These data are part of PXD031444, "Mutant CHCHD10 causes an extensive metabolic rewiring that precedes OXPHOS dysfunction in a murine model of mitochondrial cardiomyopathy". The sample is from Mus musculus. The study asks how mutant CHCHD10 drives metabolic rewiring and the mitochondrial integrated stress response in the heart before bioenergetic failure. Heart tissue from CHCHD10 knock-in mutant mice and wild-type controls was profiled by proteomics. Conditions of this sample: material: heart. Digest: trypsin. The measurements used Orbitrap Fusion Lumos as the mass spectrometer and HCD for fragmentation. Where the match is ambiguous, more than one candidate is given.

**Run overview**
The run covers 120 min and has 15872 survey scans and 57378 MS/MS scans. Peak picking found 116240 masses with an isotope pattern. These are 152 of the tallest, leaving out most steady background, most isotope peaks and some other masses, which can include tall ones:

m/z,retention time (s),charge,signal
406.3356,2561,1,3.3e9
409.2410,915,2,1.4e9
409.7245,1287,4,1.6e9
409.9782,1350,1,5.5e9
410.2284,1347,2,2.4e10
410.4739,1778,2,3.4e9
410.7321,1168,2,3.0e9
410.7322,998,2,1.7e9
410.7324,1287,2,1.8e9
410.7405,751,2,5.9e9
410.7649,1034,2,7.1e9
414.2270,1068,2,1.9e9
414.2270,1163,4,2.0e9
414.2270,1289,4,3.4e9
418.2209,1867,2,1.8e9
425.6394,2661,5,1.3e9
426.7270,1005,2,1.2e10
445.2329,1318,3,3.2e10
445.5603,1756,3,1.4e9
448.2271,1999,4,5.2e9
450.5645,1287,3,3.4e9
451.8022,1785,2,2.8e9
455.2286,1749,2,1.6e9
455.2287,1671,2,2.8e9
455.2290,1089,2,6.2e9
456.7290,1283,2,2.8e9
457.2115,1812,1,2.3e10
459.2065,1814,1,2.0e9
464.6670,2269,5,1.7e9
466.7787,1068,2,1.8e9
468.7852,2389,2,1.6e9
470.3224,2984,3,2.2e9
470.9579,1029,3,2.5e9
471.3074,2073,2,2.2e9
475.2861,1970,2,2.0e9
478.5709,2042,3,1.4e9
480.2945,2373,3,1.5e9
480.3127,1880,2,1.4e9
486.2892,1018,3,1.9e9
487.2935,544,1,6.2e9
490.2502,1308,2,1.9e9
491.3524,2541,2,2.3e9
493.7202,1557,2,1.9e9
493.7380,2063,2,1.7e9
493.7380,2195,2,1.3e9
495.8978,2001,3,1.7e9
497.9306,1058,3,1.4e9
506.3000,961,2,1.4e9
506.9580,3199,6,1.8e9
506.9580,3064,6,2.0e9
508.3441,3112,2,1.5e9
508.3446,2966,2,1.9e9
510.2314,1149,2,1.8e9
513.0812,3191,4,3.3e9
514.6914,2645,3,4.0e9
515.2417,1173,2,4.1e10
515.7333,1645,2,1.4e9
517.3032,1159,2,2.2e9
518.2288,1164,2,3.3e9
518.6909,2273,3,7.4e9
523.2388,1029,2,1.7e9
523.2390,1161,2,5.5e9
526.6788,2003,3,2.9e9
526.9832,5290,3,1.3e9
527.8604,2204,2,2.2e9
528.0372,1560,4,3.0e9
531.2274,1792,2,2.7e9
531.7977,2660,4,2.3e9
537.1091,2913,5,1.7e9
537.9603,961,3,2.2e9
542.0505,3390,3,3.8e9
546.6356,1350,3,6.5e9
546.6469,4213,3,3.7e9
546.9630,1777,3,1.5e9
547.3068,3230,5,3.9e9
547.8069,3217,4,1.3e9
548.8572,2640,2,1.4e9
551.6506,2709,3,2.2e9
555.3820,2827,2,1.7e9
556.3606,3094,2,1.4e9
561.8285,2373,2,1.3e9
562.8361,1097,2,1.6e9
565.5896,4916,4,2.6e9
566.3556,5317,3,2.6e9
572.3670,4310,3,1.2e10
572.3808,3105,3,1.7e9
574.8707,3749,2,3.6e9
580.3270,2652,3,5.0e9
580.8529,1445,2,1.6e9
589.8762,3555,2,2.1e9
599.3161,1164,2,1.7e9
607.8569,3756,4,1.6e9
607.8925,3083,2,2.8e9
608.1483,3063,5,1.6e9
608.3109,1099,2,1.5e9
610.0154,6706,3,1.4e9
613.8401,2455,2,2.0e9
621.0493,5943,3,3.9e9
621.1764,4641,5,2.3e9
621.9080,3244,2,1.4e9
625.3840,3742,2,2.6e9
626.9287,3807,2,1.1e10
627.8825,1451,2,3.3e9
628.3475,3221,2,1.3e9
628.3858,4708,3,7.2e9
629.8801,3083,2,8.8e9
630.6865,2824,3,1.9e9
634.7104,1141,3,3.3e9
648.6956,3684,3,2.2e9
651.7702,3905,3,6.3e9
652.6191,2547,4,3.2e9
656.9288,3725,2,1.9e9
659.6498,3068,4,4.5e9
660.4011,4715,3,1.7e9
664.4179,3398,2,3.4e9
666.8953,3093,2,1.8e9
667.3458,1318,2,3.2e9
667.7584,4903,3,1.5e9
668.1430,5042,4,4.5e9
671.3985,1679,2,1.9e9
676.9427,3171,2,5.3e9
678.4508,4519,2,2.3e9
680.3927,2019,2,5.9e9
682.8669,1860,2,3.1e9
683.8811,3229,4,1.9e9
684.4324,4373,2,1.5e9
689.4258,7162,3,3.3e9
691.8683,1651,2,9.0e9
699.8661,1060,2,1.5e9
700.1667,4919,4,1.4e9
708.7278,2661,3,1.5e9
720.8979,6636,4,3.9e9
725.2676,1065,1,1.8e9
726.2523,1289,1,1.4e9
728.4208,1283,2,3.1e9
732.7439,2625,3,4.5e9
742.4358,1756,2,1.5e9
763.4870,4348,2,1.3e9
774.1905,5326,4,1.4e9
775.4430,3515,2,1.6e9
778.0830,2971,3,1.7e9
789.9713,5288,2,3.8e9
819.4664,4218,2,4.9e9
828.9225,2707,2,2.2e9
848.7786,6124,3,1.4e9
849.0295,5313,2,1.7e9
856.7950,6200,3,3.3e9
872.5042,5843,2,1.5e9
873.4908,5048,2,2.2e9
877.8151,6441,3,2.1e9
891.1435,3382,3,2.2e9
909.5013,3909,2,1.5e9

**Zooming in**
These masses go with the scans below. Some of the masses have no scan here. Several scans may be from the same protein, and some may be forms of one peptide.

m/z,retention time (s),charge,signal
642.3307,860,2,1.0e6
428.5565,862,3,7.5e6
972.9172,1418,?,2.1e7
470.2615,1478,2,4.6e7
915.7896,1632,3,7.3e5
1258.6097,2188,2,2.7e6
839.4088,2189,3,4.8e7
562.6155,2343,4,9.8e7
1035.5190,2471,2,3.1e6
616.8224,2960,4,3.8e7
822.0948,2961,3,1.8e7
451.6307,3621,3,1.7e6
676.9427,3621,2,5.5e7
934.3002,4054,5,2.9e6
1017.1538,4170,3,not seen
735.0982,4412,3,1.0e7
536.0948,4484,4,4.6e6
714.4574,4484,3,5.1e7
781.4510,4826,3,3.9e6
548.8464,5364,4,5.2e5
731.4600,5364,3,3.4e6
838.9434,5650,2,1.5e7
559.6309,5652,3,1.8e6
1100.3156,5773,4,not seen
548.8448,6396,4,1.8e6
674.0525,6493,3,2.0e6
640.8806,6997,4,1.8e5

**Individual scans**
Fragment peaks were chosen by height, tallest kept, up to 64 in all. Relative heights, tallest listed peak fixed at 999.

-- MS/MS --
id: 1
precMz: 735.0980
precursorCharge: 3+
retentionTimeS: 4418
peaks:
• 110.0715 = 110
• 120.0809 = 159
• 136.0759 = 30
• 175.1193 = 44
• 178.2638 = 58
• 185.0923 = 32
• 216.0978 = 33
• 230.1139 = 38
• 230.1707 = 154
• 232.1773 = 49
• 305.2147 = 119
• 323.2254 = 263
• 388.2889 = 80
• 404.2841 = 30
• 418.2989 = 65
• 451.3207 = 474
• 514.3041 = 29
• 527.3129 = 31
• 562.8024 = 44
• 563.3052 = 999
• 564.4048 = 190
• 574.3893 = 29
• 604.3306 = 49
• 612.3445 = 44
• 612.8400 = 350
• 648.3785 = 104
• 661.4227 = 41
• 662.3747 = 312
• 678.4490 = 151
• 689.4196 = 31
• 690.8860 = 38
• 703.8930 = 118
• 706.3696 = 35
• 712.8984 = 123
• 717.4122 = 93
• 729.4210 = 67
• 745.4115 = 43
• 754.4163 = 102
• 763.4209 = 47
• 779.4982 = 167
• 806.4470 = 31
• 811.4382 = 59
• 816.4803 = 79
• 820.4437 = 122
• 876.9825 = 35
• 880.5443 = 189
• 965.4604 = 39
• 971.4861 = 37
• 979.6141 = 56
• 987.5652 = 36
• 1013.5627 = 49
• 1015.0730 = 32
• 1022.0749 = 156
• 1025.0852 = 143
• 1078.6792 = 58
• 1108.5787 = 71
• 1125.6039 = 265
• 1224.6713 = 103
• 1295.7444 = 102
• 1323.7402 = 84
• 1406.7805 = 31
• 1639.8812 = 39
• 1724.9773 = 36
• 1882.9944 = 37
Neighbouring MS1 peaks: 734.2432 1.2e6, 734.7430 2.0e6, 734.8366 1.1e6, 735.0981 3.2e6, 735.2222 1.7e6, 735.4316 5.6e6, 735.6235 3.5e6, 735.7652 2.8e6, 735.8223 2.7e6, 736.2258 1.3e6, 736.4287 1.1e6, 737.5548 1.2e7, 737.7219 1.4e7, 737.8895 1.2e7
Fragment ions: 451.3207 -> y1 +K(tmtpro) | 564.4048 -> y2 +L | 678.4490 -> y3 +N | 779.4982 -> y4 +T | 880.5443 -> y5 +T | 979.6141 -> y6 +V | 1078.6792 -> y7 +V | 1125.6039 -> b7 | 563.3052 -> b7 2+ | 1224.6713 -> b8 +V | 612.8400 -> b8 2+ | 1323.7402 -> b9 +V | 662.3747 -> b9 2+ | 712.8984 -> b10 2+ +T | 763.4209 -> b11 2+ +T | 1639.8812 -> b12 +N | 820.4437 -> b12 2+ | 876.9825 -> b13 2+ +L | 661.4227 -> y3-NH3 | 648.3785 -> b3-NH3 | 1108.5787 -> b7-NH3 | 604.3306 -> b8-NH3 2+ | 1406.7805 -> b10-H2O | 703.8930 -> b10-H2O 2+ | 754.4163 -> b11-H2O 2+ | 811.4382 -> b12-H2O 2+ | 1295.7444 -> a9 | 729.4210 -> p-NH3 3+ | 216.0978 -> internal TN | 120.0809 -> Imm-F | 305.2147 -> cleaved tag
Sequences that fit:
  (tmtpro)-FRGPFTDVVTTNLK(tmtpro) (confidence 99%)
From: Vesicle-associated membrane protein-associated protein B (Vapb, Q9QY76)

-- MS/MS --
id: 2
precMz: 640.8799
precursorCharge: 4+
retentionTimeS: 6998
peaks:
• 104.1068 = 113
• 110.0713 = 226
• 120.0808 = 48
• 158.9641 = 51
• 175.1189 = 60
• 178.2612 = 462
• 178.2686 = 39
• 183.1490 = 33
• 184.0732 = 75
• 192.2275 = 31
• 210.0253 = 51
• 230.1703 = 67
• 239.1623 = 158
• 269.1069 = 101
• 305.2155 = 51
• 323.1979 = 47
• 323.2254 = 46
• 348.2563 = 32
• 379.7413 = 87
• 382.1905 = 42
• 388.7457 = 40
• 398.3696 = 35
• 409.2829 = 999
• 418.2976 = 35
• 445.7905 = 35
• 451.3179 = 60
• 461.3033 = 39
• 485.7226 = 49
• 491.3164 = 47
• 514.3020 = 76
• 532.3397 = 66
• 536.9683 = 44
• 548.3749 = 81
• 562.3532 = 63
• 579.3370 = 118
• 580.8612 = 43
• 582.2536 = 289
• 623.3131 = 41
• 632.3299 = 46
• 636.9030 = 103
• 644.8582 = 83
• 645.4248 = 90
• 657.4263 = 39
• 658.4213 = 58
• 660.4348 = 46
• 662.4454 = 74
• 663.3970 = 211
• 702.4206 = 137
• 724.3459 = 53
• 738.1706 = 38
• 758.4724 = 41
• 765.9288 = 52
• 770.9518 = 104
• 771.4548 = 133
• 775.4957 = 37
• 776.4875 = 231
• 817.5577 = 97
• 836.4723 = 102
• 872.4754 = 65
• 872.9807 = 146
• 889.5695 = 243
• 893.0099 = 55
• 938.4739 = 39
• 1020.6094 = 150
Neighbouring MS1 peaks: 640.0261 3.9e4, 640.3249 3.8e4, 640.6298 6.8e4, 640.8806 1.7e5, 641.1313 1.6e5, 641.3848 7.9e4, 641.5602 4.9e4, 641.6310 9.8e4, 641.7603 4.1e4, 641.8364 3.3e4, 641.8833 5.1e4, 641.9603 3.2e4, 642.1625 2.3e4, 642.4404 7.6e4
Fragment ions: 175.1189 -> y1 +R | 817.5577 -> y4 +PLK(tmtpro) | 409.2829 -> y4 2+ | 636.9030 -> y8 2+ | 702.4206 -> y9 2+ +M | 770.9518 -> y10 2+ +H | 514.3020 -> y10 3+ | 836.4723 -> y11 2+ +M | 893.0099 -> y12 2+ +L | 491.3164 -> b2 +(tmtpro)-SV | 562.3532 -> b3 +A | 663.3970 -> b4 +T | 776.4875 -> b5 +L | 889.5695 -> b6 +L | 1020.6094 -> b7 +M | 579.3370 -> b8 2+ +H | 644.8582 -> b9 2+ +M | 872.4754 -> b13 2+ | 758.4724 -> b5-H2O | 269.1069 -> internal MH | 382.1905 -> internal LMH | 110.0713 -> Imm-H | 305.2155 -> cleaved tag | 771.4548 -> y10 2+ isotope
Sequences that fit:
  (tmtpro)-SVATLLMHMLQVDPLK(tmtpro)R (confidence 99%)
From: 5'-AMP-activated protein kinase catalytic subunit alpha-2 (Prkaa2, Q8BRK8)

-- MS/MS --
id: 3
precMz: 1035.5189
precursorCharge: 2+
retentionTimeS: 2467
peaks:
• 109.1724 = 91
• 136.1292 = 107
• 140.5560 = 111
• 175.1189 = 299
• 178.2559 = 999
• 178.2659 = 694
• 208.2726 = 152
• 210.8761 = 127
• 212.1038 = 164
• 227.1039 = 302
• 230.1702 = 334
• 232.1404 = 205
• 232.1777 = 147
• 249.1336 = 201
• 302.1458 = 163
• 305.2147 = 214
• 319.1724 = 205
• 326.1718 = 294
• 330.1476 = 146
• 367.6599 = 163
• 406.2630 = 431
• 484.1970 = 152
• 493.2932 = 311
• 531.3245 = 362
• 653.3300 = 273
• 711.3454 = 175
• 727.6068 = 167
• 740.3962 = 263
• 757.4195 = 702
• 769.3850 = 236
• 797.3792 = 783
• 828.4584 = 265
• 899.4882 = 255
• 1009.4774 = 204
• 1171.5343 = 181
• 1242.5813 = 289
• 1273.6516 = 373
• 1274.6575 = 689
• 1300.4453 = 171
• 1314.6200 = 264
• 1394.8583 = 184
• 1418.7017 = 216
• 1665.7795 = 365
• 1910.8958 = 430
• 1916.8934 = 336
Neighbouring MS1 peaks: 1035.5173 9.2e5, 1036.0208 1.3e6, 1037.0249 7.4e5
Fragment ions: 175.1189 -> y1 +R | 232.1404 -> y2 +G | 319.1724 -> y3 +S | 531.3245 -> y5 +VI | 757.4195 -> y7 +PE | 828.4584 -> y8 +A | 899.4882 -> y9 +A | 1273.6516 -> y12 +PNY | 406.2630 -> b1 +(tmtpro)-T | 493.2932 -> b2 +S | 653.3300 -> b3 +C(cam) | 797.3792 -> b5 +GS | 1171.5343 -> b8 +PNY | 1242.5813 -> b9 +A | 302.1458 -> y3-NH3 | 740.3962 -> y7-NH3 | 769.3850 -> a5 | 212.1038 -> internal PN | 227.1039 -> internal PE | 326.1718 -> internal PEV | 305.2147 -> cleaved tag
Sequences that fit:
  (tmtpro)-TSC(cam)GSPNYAAPEVISGR (confidence 99%)
From: 5'-AMP-activated protein kinase catalytic subunit alpha-2 (Prkaa2, Q8BRK8) (or a close relative)

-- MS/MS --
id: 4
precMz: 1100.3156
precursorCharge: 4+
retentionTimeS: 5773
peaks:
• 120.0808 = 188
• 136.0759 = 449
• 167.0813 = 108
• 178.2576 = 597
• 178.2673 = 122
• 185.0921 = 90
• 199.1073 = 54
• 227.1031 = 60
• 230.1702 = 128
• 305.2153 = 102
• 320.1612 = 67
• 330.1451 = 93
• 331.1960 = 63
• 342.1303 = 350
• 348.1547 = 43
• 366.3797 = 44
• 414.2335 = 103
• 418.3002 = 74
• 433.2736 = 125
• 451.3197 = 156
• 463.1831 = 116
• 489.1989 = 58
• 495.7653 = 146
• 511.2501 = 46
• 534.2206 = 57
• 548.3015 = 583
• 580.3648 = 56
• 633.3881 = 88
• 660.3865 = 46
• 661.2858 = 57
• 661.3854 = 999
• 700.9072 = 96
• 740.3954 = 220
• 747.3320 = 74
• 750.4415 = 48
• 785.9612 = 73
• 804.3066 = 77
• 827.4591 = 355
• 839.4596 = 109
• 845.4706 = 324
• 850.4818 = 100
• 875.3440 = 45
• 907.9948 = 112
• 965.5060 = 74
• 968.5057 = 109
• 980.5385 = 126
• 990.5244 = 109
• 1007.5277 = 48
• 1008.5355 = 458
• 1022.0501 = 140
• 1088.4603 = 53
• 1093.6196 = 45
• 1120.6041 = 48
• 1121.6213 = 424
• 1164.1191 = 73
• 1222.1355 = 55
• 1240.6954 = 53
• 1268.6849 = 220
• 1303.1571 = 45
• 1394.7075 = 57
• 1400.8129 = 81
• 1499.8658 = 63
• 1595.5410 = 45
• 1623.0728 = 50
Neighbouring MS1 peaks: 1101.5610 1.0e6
Fragment ions: 451.3197 -> y1 +K(tmtpro) | 580.3648 -> y2 +E | 740.3954 -> y3 +C(cam) | 839.4596 -> y4 +V | 968.5057 -> y5 +E | 1400.8129 -> y6 +K(tmtpro) | 700.9072 -> y6 2+ | 1499.8658 -> y7 +V | 750.4415 -> y7 2+ | 785.9612 -> y8 2+ +A | 850.4818 -> y9 2+ +E | 907.9948 -> y10 2+ +D | 965.5060 -> y11 2+ +D | 1022.0501 -> y12 2+ +I | 1164.1191 -> y15 2+ +ANV | 1303.1571 -> y17 2+ +YD | 433.2736 -> b1 +(tmtpro)-Q | 548.3015 -> b2 +D | 661.3854 -> b3 +L | 845.4706 -> b5 +PS | 1008.5355 -> b6 +Y | 1121.6213 -> b7 +L | 1268.6849 -> b8 +F | 827.4591 -> b5-H2O | 990.5244 -> b6-H2O | 633.3881 -> a3 | 980.5385 -> a6 | 1093.6196 -> a7 | 1240.6954 -> a8 | 167.0813 -> internal PS-H2O | 185.0921 -> internal PS | 199.1073 -> internal PE-CO | 227.1031 -> internal PE | 330.1451 -> internal PSY-H2O | 342.1303 -> internal PED | 348.1547 -> internal PSY | 463.1831 -> internal DPSY | 489.1989 -> internal FPED | 534.2206 -> internal PSYDA | 120.0808 -> Imm-F | 136.0759 -> Imm-Y | 305.2153 -> cleaved tag
Sequences that fit:
  (tmtpro)-QDLPSYLFPEDPSYDANVIDDEAVK(tmtpro)EVC(cam)EK(tmtpro) (confidence 99%)
From: 5'-AMP-activated protein kinase catalytic subunit alpha-2 (Prkaa2, Q8BRK8)

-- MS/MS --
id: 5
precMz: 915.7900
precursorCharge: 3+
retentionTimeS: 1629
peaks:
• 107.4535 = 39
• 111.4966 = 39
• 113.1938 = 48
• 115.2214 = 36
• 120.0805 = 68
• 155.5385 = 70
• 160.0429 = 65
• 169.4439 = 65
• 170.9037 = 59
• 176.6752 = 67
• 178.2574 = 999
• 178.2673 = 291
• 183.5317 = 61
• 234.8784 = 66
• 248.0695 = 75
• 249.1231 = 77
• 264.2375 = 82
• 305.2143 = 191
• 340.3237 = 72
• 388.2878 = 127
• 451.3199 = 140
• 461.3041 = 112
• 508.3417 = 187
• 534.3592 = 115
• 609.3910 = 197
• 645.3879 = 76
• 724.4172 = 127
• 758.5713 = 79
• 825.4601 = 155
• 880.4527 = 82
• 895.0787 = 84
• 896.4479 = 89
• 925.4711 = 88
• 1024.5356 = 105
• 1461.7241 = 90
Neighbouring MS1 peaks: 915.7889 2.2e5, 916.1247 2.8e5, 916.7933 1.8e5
Fragment ions: 451.3199 -> y1 +K(tmtpro) | 508.3417 -> y2 +G | 609.3910 -> y3 +T | 724.4172 -> y4 +D | 825.4601 -> y5 +T | 534.3592 -> b2 +TK(tmtpro) | 925.4711 -> b6 | 1024.5356 -> b7 +V | 120.0805 -> Imm-F | 305.2143 -> cleaved tag
Sequences that fit:
  TK(tmtpro)SC(cam)SGVEFSTSGSSNTDTGK(tmtpro) (confidence 90%)
From: Non-selective voltage-gated ion channel VDAC2 (Vdac2, Q60930)

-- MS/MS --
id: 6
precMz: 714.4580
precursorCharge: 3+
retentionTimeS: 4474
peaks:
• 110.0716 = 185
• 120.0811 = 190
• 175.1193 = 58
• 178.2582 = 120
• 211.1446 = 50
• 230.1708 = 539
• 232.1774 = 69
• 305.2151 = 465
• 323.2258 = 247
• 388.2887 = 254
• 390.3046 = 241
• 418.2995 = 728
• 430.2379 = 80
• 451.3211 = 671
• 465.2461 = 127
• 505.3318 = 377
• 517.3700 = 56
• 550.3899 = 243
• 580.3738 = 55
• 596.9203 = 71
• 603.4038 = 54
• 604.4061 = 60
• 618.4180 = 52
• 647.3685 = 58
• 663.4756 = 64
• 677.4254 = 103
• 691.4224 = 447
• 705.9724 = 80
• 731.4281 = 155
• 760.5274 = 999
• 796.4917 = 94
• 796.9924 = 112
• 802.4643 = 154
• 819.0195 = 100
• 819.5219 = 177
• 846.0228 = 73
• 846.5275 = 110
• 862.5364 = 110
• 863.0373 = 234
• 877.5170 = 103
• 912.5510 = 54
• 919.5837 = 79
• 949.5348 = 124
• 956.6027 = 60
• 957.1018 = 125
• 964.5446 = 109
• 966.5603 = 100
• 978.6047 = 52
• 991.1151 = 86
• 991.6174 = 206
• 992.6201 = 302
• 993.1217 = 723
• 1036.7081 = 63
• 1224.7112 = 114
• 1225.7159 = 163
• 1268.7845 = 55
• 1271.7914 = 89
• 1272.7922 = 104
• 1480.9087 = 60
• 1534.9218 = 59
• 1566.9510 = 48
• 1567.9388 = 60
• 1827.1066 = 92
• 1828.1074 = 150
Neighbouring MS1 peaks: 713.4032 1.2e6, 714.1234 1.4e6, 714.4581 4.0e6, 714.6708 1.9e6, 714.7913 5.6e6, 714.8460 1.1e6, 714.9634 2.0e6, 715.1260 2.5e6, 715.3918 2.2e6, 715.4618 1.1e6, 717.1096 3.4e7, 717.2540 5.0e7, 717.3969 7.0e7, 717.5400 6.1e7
Fragment ions: 451.3211 -> y1 +K(tmtpro) | 550.3899 -> y2 +V | 663.4756 -> y3 +L | 760.5274 -> y4 +P | 596.9203 -> y5 2+ +K(tmtpro) | 705.9724 -> y7 2+ +AF | 819.0195 -> y9 2+ +PE | 862.5364 -> y10 2+ +S | 418.2995 -> b1 +(tmtpro)-I | 505.3318 -> b2 +S | 731.4281 -> b4 +PE | 802.4643 -> b5 +A | 949.5348 -> b6 +F | 691.4224 -> b7 2+ +K(tmtpro) | 796.4917 -> b9 2+ +PL | 846.0228 -> b10 2+ +V | 390.3046 -> a1 | 211.1446 -> internal PL | 877.5170 -> internal PEAFK(tmtpro) | 120.0811 -> Imm-F | 305.2151 -> cleaved tag | 796.9924 -> b9 2+ isotope | 819.5219 -> y9 2+ isotope | 846.5275 -> b10 2+ isotope
Sequences that fit:
  (tmtpro)-ISPEAFK(tmtpro)PLVK(tmtpro) (confidence 99%)
From: Decorin (Dcn, P28654)

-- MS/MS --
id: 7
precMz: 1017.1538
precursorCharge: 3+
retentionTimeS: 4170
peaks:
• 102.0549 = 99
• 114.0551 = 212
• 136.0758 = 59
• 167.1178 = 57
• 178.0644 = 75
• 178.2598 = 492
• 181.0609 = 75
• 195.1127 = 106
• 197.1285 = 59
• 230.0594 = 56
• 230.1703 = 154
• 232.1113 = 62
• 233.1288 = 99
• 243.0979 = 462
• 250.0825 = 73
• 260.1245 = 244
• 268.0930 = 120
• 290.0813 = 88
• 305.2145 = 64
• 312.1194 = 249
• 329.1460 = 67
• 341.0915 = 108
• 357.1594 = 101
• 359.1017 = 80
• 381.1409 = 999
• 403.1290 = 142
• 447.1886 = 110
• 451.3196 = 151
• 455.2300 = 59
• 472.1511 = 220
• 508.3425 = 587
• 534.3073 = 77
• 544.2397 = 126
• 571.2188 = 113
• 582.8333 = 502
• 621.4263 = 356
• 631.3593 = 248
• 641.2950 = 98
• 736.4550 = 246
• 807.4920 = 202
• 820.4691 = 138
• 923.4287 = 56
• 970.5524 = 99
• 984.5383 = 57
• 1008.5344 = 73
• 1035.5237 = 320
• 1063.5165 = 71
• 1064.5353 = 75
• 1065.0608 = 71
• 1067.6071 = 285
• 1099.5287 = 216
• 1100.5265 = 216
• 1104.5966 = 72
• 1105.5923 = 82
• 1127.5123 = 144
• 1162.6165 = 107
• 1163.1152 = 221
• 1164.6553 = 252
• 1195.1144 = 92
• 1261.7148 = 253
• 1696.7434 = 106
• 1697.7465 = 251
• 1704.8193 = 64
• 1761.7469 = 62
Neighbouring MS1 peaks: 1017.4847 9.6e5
Fragment ions: 451.3196 -> y1 +K(tmtpro) | 508.3425 -> y2 +G | 621.4263 -> y3 +L | 736.4550 -> y4 +D | 807.4920 -> y5 +A | 970.5524 -> y6 +Y | 1067.6071 -> y7 +P | 534.3073 -> y7 2+ | 1164.6553 -> y8 +P | 582.8333 -> y8 2+ | 1261.7148 -> y9 +P | 631.3593 -> y9 2+ | 114.0551 -> b1 +(ac)-A | 243.0979 -> b2 +E | 403.1290 -> b3 +C(cam) | 357.1594 -> internal C(cam)VP | 447.1886 -> internal PYAD | 455.2300 -> internal PPPY | 544.2397 -> internal PPYAD | 641.2950 -> internal PPPYAD | 102.0549 -> Imm-E | 136.0758 -> Imm-Y | 305.2145 -> cleaved tag
Sequences that fit:
  (ac)-AEC(cam)C(cam)VPVC(cam)PRPM(ox)C(cam)IPPPYADLGK(tmtpro) (confidence 98%)
From: Non-selective voltage-gated ion channel VDAC2 (Vdac2, Q60930)

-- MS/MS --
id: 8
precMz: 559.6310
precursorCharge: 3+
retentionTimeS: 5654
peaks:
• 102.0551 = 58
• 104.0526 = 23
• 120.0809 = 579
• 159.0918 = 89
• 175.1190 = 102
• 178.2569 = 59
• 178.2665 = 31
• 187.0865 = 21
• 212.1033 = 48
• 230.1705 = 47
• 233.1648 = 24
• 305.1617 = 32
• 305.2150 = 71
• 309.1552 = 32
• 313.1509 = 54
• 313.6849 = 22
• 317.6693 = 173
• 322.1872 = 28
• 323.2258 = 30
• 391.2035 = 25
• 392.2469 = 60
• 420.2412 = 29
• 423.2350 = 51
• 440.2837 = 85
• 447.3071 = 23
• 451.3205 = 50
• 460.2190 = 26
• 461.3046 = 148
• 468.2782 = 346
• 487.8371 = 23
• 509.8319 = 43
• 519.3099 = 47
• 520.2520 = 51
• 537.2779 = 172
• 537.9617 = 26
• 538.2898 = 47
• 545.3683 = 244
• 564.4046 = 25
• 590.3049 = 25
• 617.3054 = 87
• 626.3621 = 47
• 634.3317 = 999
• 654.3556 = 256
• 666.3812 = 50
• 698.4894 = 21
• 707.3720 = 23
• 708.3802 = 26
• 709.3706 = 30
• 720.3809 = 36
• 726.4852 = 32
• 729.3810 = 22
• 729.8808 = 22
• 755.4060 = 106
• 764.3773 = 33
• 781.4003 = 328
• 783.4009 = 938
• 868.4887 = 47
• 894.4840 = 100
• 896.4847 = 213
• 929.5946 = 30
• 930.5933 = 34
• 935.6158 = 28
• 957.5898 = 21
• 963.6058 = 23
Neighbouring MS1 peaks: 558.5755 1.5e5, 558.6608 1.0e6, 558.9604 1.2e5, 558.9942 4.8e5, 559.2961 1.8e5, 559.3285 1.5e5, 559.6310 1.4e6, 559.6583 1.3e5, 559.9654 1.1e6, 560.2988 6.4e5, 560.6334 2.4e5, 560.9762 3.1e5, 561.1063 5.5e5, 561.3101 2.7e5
Fragment ions: 175.1190 -> y1 +R | 322.1872 -> y2 +F | 423.2350 -> y3 +T | 537.2779 -> y4 +N | 634.3317 -> y5 +P | 317.6693 -> y5 2+ | 781.4003 -> y6 +F | 391.2035 -> y6 2+ | 894.4840 -> y7 +I | 468.2782 -> b1 +(tmtpro)-Y | 654.3556 -> b2 +W | 783.4009 -> b3 +E | 896.4847 -> b4 +I | 305.1617 -> y2-NH3 | 520.2520 -> y4-NH3 | 617.3054 -> y5-NH3 | 309.1552 -> y5-NH3 2+ | 764.3773 -> y6-NH3 | 440.2837 -> a1 | 626.3621 -> a2 | 755.4060 -> a3 | 868.4887 -> a4 | 212.1033 -> internal PN | 313.1509 -> internal PNT | 460.2190 -> internal FPNT | 102.0551 -> Imm-E | 120.0809 -> Imm-F | 159.0918 -> Imm-W | 305.2150 -> cleaved tag
Sequences that fit:
  (tmtpro)-YWEIFPNTFR (confidence 99%)
From: Decorin (Dcn, P28654)

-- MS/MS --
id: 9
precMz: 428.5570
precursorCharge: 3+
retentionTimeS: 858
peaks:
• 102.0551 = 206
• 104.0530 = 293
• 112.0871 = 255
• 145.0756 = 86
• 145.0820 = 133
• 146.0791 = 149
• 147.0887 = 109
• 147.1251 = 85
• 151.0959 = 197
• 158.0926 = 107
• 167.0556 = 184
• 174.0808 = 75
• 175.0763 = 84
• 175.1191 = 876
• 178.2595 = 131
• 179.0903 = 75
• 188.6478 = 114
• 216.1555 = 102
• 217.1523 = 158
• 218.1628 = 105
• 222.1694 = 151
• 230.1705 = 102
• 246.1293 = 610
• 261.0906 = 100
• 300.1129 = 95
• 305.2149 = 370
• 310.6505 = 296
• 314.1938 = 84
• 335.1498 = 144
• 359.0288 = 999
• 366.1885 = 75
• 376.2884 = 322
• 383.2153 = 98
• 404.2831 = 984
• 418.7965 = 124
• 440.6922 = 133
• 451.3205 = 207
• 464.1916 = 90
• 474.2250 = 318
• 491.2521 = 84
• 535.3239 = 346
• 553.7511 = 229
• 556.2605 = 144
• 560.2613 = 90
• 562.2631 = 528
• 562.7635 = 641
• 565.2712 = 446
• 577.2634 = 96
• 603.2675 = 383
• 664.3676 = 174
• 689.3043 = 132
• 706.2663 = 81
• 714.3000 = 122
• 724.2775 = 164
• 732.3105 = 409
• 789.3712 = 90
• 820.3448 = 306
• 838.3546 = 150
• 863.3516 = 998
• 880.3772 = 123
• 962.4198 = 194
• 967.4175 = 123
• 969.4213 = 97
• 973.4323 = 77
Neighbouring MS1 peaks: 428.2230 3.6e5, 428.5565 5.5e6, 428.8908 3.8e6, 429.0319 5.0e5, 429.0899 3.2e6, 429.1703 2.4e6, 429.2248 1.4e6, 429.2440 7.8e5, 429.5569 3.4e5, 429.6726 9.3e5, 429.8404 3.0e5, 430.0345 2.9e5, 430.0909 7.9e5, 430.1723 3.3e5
Fragment ions: 175.1191 -> y1 +R | 491.2521 -> y3 +C(cam)R | 246.1293 -> y3 2+ | 310.6505 -> y4 2+ +E | 880.3772 -> y6 +ME | 440.6922 -> y6 2+ | 404.2831 -> b1 +(tmtpro)-V | 535.3239 -> b2 +M | 664.3676 -> b3 +E | 158.0926 -> y1-NH3 | 314.1938 -> y2-NH3 | 474.2250 -> y3-NH3 | 603.2675 -> y4-NH3 | 732.3105 -> y5-NH3 | 863.3516 -> y6-NH3 | 376.2884 -> a1 | 261.0906 -> internal ME | 102.0551 -> Imm-E | 104.0530 -> Imm-M | 112.0871 -> Imm-R-NH3 | 305.2149 -> cleaved tag
Sequences that fit:
  (tmtpro)-VMEEC(cam)RR (confidence 99%)
From: Vesicle-associated membrane protein-associated protein B (Vapb, Q9QY76)

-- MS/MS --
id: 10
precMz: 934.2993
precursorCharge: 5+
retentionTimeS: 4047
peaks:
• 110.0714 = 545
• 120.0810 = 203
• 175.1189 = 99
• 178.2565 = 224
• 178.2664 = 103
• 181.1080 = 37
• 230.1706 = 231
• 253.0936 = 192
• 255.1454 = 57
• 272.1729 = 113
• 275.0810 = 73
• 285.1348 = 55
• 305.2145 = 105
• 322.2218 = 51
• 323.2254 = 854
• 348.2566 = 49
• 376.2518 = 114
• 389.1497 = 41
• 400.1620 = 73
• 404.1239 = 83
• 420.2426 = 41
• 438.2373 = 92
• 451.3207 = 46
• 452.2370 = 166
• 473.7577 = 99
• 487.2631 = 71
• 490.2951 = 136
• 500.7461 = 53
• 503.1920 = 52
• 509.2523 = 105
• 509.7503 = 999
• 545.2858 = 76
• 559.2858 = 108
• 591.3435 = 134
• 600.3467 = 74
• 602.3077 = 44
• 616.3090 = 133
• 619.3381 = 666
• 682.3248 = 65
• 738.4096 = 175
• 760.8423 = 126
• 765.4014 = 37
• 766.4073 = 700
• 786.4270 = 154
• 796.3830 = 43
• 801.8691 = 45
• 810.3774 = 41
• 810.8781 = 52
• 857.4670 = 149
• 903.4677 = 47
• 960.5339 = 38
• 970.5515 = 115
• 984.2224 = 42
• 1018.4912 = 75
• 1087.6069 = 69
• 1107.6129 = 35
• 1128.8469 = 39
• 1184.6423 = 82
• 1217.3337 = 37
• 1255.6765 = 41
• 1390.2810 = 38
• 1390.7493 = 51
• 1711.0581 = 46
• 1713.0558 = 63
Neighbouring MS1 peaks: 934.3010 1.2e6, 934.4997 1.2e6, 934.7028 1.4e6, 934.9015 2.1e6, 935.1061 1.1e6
Fragment ions: none made
Sequences that fit: not identified

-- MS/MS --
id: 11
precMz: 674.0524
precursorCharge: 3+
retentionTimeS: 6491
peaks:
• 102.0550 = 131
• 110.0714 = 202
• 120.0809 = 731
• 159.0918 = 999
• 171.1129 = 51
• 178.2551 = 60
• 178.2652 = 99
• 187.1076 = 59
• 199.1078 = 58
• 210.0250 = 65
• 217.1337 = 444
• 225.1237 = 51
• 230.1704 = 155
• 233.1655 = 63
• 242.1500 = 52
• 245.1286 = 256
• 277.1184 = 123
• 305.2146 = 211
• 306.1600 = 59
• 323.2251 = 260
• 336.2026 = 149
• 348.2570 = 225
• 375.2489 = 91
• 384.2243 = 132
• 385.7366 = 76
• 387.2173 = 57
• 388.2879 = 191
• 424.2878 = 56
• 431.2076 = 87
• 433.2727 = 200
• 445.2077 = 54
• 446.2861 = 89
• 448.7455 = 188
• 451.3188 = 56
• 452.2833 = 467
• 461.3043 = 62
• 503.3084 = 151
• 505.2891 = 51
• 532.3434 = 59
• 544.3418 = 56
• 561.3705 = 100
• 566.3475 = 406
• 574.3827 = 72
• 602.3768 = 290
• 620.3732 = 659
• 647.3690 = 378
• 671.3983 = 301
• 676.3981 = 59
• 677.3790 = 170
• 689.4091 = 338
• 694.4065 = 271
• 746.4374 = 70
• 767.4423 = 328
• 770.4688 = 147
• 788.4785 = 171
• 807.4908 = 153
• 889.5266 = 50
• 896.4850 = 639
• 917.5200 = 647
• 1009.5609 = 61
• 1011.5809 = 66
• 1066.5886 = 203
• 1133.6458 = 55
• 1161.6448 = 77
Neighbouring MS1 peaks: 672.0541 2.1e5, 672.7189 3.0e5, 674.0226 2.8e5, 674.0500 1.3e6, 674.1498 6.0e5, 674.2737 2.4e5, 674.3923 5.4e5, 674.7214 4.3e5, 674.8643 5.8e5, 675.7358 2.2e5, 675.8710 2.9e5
Fragment ions: 566.3475 -> y2 +K(tmtpro)D | 694.4065 -> y3 +Q | 807.4908 -> y4 +L | 1011.5809 -> y6 +GF | 452.2833 -> b1 +(tmtpro)-F | 620.3732 -> b3 +PA | 767.4423 -> b4 +F | 896.4850 -> b5 +E | 1009.5609 -> b6 +L | 1066.5886 -> b7 +G | 676.3981 -> y3-H2O | 677.3790 -> y3-NH3 | 424.2878 -> a1 | 445.2077 -> internal PAFE | 102.0550 -> Imm-E | 120.0809 -> Imm-F | 305.2146 -> cleaved tag
Sequences that fit:
  (tmtpro)-FPAFELGFLQK(tmtpro)D (confidence 99%)
From: LanC-like protein 2 (Lancl2, Q9JJK2)

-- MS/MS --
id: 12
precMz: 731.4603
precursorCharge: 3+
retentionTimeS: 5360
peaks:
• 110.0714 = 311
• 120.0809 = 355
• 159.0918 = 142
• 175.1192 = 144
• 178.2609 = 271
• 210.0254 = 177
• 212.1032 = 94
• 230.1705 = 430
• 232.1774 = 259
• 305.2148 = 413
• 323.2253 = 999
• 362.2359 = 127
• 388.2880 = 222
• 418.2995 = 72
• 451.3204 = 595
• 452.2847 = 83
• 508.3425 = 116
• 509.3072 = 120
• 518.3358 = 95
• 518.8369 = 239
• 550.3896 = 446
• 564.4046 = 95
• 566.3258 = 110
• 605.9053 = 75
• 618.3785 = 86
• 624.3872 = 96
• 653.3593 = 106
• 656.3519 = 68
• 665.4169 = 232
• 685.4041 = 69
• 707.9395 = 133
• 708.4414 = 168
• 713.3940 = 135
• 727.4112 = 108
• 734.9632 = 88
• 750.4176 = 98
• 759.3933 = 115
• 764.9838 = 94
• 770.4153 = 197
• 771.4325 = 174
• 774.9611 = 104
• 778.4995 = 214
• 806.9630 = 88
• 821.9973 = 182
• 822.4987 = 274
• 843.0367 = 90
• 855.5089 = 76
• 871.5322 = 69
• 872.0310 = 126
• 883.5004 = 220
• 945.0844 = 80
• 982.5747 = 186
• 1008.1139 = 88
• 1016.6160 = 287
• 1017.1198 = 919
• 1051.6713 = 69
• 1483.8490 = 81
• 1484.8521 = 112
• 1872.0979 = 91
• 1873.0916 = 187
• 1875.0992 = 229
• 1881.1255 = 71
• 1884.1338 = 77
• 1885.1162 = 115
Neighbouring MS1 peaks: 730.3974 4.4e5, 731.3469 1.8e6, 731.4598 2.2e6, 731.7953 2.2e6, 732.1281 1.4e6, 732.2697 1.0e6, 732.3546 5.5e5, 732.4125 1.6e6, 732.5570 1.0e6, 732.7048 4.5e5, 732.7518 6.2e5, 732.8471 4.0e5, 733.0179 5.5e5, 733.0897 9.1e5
Fragment ions: 451.3204 -> y1 +K(tmtpro) | 550.3896 -> y2 +V | 665.4169 -> y3 +D | 778.4995 -> y4 +L | 605.9053 -> y5 2+ +K(tmtpro) | 362.2359 -> b1 +(tmtpro)-G | 509.3072 -> b2 +F | 566.3258 -> b3 +G | 713.3940 -> b4 +F | 770.4153 -> b5 +G | 883.5004 -> b6 +L | 982.5747 -> b7 +V | 707.9395 -> b8 2+ +K(tmtpro) | 821.9973 -> b10 2+ +LD | 871.5322 -> b11 2+ +V | 685.4041 -> a4 | 855.5089 -> a6 | 120.0809 -> Imm-F | 305.2148 -> cleaved tag | 708.4414 -> b8 2+ isotope | 822.4987 -> b10 2+ isotope | 872.0310 -> b11 2+ isotope
Sequences that fit:
  (tmtpro)-GFGFGLVK(tmtpro)LDVK(tmtpro) (confidence 99%)
From: Non-selective voltage-gated ion channel VDAC2 (Vdac2, Q60930)

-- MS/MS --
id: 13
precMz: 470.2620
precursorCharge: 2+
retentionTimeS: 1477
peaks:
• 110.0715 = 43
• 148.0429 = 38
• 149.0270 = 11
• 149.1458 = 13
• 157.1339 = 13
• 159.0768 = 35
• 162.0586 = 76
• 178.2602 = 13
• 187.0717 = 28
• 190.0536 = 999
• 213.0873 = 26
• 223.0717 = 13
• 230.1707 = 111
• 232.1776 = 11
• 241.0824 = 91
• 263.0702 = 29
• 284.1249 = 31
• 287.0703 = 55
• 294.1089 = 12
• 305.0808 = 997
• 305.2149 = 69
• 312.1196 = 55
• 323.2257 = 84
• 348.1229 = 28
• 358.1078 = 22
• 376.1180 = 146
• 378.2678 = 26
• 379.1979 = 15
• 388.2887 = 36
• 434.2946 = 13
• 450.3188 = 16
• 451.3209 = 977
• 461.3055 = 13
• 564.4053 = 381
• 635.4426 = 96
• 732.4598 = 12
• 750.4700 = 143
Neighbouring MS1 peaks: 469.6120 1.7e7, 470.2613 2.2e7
Fragment ions: none made
Sequences that fit: unknown

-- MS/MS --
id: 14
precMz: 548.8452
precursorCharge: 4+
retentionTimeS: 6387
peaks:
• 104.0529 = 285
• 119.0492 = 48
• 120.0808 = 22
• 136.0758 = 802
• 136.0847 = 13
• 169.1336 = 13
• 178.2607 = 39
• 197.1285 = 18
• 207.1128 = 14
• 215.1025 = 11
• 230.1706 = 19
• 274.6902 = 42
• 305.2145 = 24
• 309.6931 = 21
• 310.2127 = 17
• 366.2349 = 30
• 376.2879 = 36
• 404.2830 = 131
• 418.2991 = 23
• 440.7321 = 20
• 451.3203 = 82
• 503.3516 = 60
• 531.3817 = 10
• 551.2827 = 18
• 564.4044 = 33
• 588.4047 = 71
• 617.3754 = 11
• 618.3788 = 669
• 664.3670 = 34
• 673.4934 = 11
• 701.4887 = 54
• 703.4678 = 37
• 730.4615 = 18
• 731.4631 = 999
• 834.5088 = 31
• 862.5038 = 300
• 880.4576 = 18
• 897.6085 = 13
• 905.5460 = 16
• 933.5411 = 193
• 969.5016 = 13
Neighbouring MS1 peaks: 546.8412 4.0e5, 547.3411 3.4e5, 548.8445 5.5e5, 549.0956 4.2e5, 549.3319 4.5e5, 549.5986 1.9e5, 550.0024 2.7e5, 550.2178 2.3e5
Fragment ions: 451.3203 -> y1 +K(tmtpro) | 274.6902 -> y2 2+ +P | 418.2991 -> b1 +(tmtpro)-I | 531.3817 -> b2 +L | 588.4047 -> b3 +G | 701.4887 -> b4 +I | 897.6085 -> b6 +PV | 673.4934 -> a4 | 310.2127 -> internal IPV | 136.0758 -> Imm-Y | 305.2145 -> cleaved tag
Sequences that fit:
  (tmtpro)-ILGIPVIITEQYPK(tmtpro) (confidence 99%)
From: Isochorismatase domain-containing protein 1 (Isoc1, Q91V64)

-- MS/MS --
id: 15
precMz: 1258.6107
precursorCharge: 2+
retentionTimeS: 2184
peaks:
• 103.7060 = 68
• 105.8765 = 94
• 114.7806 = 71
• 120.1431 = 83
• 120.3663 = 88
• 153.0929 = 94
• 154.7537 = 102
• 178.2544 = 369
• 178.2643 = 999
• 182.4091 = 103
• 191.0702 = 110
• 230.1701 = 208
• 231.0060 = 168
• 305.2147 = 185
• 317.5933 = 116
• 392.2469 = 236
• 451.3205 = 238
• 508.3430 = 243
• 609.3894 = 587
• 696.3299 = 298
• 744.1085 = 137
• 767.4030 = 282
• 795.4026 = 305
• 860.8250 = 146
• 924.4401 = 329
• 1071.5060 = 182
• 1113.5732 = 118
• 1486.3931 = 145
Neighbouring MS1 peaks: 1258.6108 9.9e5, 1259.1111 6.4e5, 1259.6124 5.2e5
Relative to scan 5, this peptide measures about 229.14 Da lighter. Recurring here: scan 5's y1, y2 and y3. Shifted by that mass: that scan's b6 to 696.3299 (b4 here), b7 to 795.4026 (b5 here).
Fragment ions: 451.3205 -> y1 +K(tmtpro) | 508.3430 -> y2 +G | 609.3894 -> y3 +T | 1113.5732 -> y8 | 392.2469 -> b1 +(tmtpro)-S | 696.3299 -> b4 +C(cam)SG | 795.4026 -> b5 +V | 924.4401 -> b6 +E | 1071.5060 -> b7 +F | 767.4030 -> a5 | 305.2147 -> cleaved tag
Sequences that fit:
  (tmtpro)-SC(cam)SGVEFSTSGSSNTDTGK(tmtpro) (confidence 99%)
From: Non-selective voltage-gated ion channel VDAC2 (Vdac2, Q60930)

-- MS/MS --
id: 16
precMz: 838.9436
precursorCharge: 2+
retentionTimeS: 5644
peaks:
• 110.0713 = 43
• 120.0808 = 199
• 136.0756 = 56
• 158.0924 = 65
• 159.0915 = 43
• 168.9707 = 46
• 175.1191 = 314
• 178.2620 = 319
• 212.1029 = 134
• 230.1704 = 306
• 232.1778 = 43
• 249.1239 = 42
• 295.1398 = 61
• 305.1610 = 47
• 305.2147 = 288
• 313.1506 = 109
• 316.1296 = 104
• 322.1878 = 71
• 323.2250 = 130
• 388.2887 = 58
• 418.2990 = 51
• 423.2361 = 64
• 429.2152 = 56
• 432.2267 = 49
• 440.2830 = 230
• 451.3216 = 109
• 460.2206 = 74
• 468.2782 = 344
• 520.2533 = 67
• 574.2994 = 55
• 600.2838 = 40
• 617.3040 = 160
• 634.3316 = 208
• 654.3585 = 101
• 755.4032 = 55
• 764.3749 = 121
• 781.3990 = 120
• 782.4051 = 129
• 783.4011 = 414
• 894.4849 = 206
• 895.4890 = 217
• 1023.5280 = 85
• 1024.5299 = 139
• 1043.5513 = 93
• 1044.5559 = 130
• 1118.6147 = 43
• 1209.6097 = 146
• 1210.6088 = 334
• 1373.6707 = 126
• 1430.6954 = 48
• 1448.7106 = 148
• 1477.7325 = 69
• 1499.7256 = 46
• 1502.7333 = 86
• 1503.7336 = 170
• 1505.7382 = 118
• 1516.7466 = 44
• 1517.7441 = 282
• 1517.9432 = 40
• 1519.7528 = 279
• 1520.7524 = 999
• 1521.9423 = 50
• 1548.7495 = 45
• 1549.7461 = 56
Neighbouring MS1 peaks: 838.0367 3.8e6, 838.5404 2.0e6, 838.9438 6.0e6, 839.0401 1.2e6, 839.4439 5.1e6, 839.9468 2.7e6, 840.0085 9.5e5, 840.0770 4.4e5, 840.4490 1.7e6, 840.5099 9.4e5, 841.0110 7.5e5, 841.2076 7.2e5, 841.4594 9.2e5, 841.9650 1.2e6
Same neutral mass as scan 8, at another charge and at about the same time. Shared peaks include scan 8's b2, b3, y1, y2, y3, y5, y6 and y7.
Fragment ions: 175.1191 -> y1 +R | 322.1878 -> y2 +F | 423.2361 -> y3 +T | 634.3316 -> y5 +PN | 781.3990 -> y6 +F | 894.4849 -> y7 +I | 1023.5280 -> y8 +E | 1209.6097 -> y9 +W | 468.2782 -> b1 +(tmtpro)-Y | 654.3585 -> b2 +W | 783.4011 -> b3 +E | 1043.5513 -> b5 +IF | 158.0924 -> y1-NH3 | 305.1610 -> y2-NH3 | 520.2533 -> y4-NH3 | 617.3040 -> y5-NH3 | 764.3749 -> y6-NH3 | 440.2830 -> a1 | 755.4032 -> a3 | 295.1398 -> internal PNT-H2O | 313.1506 -> internal PNT | 429.2152 -> internal WEI | 460.2206 -> internal FPNT | 120.0808 -> Imm-F | 136.0756 -> Imm-Y | 159.0915 -> Imm-W | 305.2147 -> cleaved tag | 895.4890 -> y7 isotope
Sequences that fit:
  (tmtpro)-YWEIFPNTFR (confidence 99%)
From: Decorin (Dcn, P28654)

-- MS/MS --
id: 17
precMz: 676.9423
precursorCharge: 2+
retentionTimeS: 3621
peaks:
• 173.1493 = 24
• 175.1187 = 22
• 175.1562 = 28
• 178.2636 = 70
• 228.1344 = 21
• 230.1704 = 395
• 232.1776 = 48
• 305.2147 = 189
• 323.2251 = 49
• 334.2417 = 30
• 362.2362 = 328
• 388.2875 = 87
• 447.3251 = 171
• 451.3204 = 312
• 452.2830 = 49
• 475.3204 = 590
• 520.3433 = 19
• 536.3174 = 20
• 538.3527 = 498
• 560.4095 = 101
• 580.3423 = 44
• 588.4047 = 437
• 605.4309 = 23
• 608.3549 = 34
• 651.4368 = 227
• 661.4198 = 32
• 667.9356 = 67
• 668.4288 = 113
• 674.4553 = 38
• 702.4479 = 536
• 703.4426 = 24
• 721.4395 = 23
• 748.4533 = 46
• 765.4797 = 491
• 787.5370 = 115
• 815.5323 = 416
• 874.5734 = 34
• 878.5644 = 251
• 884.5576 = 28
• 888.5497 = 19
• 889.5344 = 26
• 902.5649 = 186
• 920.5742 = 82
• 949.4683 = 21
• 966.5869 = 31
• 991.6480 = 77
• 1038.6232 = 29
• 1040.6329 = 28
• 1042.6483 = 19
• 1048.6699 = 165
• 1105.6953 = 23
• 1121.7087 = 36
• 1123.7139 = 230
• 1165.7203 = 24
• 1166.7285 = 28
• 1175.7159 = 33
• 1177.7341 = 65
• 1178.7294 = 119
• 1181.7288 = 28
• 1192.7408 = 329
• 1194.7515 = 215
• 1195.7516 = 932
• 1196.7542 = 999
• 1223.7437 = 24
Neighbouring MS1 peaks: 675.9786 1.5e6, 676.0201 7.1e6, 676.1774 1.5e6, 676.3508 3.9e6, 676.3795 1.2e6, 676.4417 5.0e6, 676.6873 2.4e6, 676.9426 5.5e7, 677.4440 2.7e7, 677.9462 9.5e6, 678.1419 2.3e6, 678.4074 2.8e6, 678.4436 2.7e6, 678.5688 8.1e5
Fragment ions: 451.3204 -> y1 +K(tmtpro) | 538.3527 -> y2 +S | 651.4368 -> y3 +L | 765.4797 -> y4 +N | 878.5644 -> y5 +I | 991.6480 -> y6 +L | 362.2362 -> b1 +(tmtpro)-G | 475.3204 -> b2 +L | 588.4047 -> b3 +I | 702.4479 -> b4 +N | 815.5323 -> b5 +L | 902.5649 -> b6 +S | 520.3433 -> y2-H2O | 748.4533 -> y4-NH3 | 884.5576 -> b6-H2O | 334.2417 -> a1 | 447.3251 -> a2 | 560.4095 -> a3 | 674.4553 -> a4 | 787.5370 -> a5 | 874.5734 -> a6 | 667.9356 -> p-H2O 2+ | 668.4288 -> p-NH3 2+ | 228.1344 -> internal IN | 305.2147 -> cleaved tag
Sequences that fit:
  (tmtpro)-GLINLSK(tmtpro) (confidence 99%)
From: Decorin (Dcn, P28654)

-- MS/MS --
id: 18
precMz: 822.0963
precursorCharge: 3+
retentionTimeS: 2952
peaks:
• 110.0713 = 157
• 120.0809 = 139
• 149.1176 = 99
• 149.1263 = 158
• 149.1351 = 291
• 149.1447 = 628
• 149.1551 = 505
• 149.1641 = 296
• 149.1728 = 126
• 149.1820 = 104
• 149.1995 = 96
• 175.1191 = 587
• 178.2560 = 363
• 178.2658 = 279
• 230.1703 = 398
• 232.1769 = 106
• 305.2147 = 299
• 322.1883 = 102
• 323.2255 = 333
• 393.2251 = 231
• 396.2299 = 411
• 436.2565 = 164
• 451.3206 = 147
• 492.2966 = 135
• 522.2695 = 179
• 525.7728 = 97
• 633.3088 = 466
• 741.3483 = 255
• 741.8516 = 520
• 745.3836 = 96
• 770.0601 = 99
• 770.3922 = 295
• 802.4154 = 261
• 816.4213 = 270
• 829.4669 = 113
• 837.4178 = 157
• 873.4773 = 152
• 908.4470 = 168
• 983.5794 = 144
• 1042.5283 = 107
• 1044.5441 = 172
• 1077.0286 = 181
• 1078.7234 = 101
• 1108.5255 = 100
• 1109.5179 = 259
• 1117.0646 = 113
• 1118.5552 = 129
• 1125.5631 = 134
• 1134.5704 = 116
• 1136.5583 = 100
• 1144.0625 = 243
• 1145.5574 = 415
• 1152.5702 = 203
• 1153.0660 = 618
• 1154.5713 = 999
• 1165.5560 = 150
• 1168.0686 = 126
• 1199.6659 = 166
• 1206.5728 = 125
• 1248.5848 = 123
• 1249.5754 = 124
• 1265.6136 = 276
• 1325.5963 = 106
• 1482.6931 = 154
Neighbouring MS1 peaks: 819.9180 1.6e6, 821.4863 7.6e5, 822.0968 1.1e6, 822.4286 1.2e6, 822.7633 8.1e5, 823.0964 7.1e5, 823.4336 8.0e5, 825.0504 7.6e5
Fragment ions: 175.1191 -> y1 +R | 322.1883 -> y2 +F | 393.2251 -> y3 +A | 522.2695 -> y4 +E | 396.2299 -> y6 2+ +IR | 1265.6136 -> y10 | 633.3088 -> y10 2+ | 741.3483 -> y12 2+ +TD | 436.2565 -> b1 +(tmtpro)-M | 983.5794 -> b3 +K(tmtpro)D | 492.2966 -> b3 2+ | 1199.6659 -> b5 +TD | 837.4178 -> b9 2+ | 1248.5848 -> y10-NH3 | 816.4213 -> p-NH3 3+ | 120.0809 -> Imm-F | 305.2147 -> cleaved tag
Sequences that fit:
  (tmtpro)-MK(tmtpro)DTDSEEEIREAFR (confidence 99%)
From: Calmodulin-1 (Calm1, P0DP26) (or a close relative)

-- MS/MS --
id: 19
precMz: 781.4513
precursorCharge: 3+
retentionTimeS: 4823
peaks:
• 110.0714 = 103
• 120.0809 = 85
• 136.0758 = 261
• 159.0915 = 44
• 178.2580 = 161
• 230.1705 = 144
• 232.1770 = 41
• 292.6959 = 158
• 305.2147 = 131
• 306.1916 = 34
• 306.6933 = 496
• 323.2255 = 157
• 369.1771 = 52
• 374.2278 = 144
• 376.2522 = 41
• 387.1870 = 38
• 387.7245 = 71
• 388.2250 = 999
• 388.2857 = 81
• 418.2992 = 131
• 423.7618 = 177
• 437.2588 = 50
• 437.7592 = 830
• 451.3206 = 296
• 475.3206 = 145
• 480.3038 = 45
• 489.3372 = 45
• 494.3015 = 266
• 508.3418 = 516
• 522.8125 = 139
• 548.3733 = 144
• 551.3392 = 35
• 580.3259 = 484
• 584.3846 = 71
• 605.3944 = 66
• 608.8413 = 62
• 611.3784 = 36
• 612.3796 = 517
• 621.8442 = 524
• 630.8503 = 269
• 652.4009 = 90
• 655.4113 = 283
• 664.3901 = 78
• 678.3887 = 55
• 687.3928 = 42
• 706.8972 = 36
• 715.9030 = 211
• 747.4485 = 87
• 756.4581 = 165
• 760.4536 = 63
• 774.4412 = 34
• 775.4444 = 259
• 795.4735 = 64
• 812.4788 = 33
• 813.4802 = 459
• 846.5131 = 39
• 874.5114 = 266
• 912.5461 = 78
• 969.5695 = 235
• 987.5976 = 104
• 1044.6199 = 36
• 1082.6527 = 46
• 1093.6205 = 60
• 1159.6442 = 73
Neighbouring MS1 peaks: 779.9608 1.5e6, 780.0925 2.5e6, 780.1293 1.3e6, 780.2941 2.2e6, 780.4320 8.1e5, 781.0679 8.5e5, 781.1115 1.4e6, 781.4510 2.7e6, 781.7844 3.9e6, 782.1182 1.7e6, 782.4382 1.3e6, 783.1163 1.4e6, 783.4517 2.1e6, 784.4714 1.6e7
Fragment ions: 451.3206 -> y1 +K(tmtpro) | 508.3418 -> y2 +G | 655.4113 -> y3 +F | 756.4581 -> y4 +T | 813.4802 -> y5 +G | 912.5461 -> y6 +V | 969.5695 -> y7 +G | 1082.6527 -> y8 +L | 418.2992 -> b1 +(tmtpro)-I | 475.3206 -> b2 +G | 612.3796 -> b3 +H | 306.6933 -> b3 2+ | 775.4444 -> b4 +Y | 388.2250 -> b4 2+ | 874.5114 -> b5 +V | 437.7592 -> b5 2+ | 987.5976 -> b6 +L | 494.3015 -> b6 2+ | 1044.6199 -> b7 +G | 522.8125 -> b7 2+ | 1159.6442 -> b8 +D | 580.3259 -> b8 2+ | 630.8503 -> b9 2+ +T | 687.3928 -> b10 2+ +L | 715.9030 -> b11 2+ +G | 795.4735 -> y5-H2O | 621.8442 -> b9-H2O 2+ | 706.8972 -> b11-H2O 2+ | 584.3846 -> a3 | 747.4485 -> a4 | 846.5131 -> a5 | 387.1870 -> internal LGDT | 110.0714 -> Imm-H | 120.0809 -> Imm-F | 136.0758 -> Imm-Y | 305.2147 -> cleaved tag
Sequences that fit:
  (tmtpro)-IGHYVLGDTLGVGTFGK(tmtpro) (confidence 99%)
From: 5'-AMP-activated protein kinase catalytic subunit alpha-2 (Prkaa2, Q8BRK8)

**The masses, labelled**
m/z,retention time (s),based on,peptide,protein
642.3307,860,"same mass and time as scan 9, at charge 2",(tmtpro)-VMEEC(cam)RR,Vapb
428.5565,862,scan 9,(tmtpro)-VMEEC(cam)RR,Vapb
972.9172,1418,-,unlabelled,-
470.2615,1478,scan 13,unlabelled,-
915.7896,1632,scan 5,TK(tmtpro)SC(cam)SGVEFSTSGSSNTDTGK(tmtpro),Vdac2
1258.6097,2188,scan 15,(tmtpro)-SC(cam)SGVEFSTSGSSNTDTGK(tmtpro),Vdac2
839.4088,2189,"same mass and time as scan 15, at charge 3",(tmtpro)-SC(cam)SGVEFSTSGSSNTDTGK(tmtpro),Vdac2
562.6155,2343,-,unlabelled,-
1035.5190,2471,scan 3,(tmtpro)-TSC(cam)GSPNYAAPEVISGR,Prkaa2 (or a close relative)
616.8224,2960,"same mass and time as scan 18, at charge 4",(tmtpro)-MK(tmtpro)DTDSEEEIREAFR,Calm1 (or a close relative)
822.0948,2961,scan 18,(tmtpro)-MK(tmtpro)DTDSEEEIREAFR,Calm1 (or a close relative)
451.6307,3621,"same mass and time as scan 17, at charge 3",(tmtpro)-GLINLSK(tmtpro),Dcn
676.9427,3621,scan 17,(tmtpro)-GLINLSK(tmtpro),Dcn
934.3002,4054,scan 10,unlabelled,-
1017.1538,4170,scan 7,(ac)-AEC(cam)C(cam)VPVC(cam)PRPM(ox)C(cam)IPPPYADLGK(tmtpro),Vdac2
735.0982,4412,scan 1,(tmtpro)-FRGPFTDVVTTNLK(tmtpro),Vapb
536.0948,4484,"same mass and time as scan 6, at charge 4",(tmtpro)-ISPEAFK(tmtpro)PLVK(tmtpro),Dcn
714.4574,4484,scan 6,(tmtpro)-ISPEAFK(tmtpro)PLVK(tmtpro),Dcn
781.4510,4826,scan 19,(tmtpro)-IGHYVLGDTLGVGTFGK(tmtpro),Prkaa2
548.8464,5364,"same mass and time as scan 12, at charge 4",(tmtpro)-GFGFGLVK(tmtpro)LDVK(tmtpro),Vdac2
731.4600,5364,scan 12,(tmtpro)-GFGFGLVK(tmtpro)LDVK(tmtpro),Vdac2
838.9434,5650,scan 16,(tmtpro)-YWEIFPNTFR,Dcn
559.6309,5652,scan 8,(tmtpro)-YWEIFPNTFR,Dcn
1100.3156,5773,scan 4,(tmtpro)-QDLPSYLFPEDPSYDANVIDDEAVK(tmtpro)EVC(cam)EK(tmtpro),Prkaa2
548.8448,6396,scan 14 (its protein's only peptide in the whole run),(tmtpro)-ILGIPVIITEQYPK(tmtpro),Isoc1 (rests on one peptide)
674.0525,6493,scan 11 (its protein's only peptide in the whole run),(tmtpro)-FPAFELGFLQK(tmtpro)D,Lancl2 (rests on one peptide)
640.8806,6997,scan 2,(tmtpro)-SVATLLMHMLQVDPLK(tmtpro)R,Prkaa2

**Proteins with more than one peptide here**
- Scans 1 and 9: 2 peptides of Vesicle-associated membrane protein-associated protein B (Vapb, Q9QY76). These scans cover residues 18-31 and 169-175 of its 243 residues.
- Scans 2, 3, 4 and 19: 4 peptides of 5'-AMP-activated protein kinase catalytic subunit alpha-2 (Prkaa2, Q8BRK8). These scans cover residues 13-29, 172-188, 240-256 and 270-299 of its 552 residues. 1 of the peptides could also come from a close relative.
- Scans 5, 7, 12 and 15: 4 peptides of Non-selective voltage-gated ion channel VDAC2 (Vdac2, Q60930). These scans cover residues 2-24 and 33-65 of its 295 residues.
- Scans 6, 8, 16 and 17: 3 peptides of Decorin (Dcn, P28654). These scans cover residues 115-125, 238-244 and 331-340 of its 354 residues.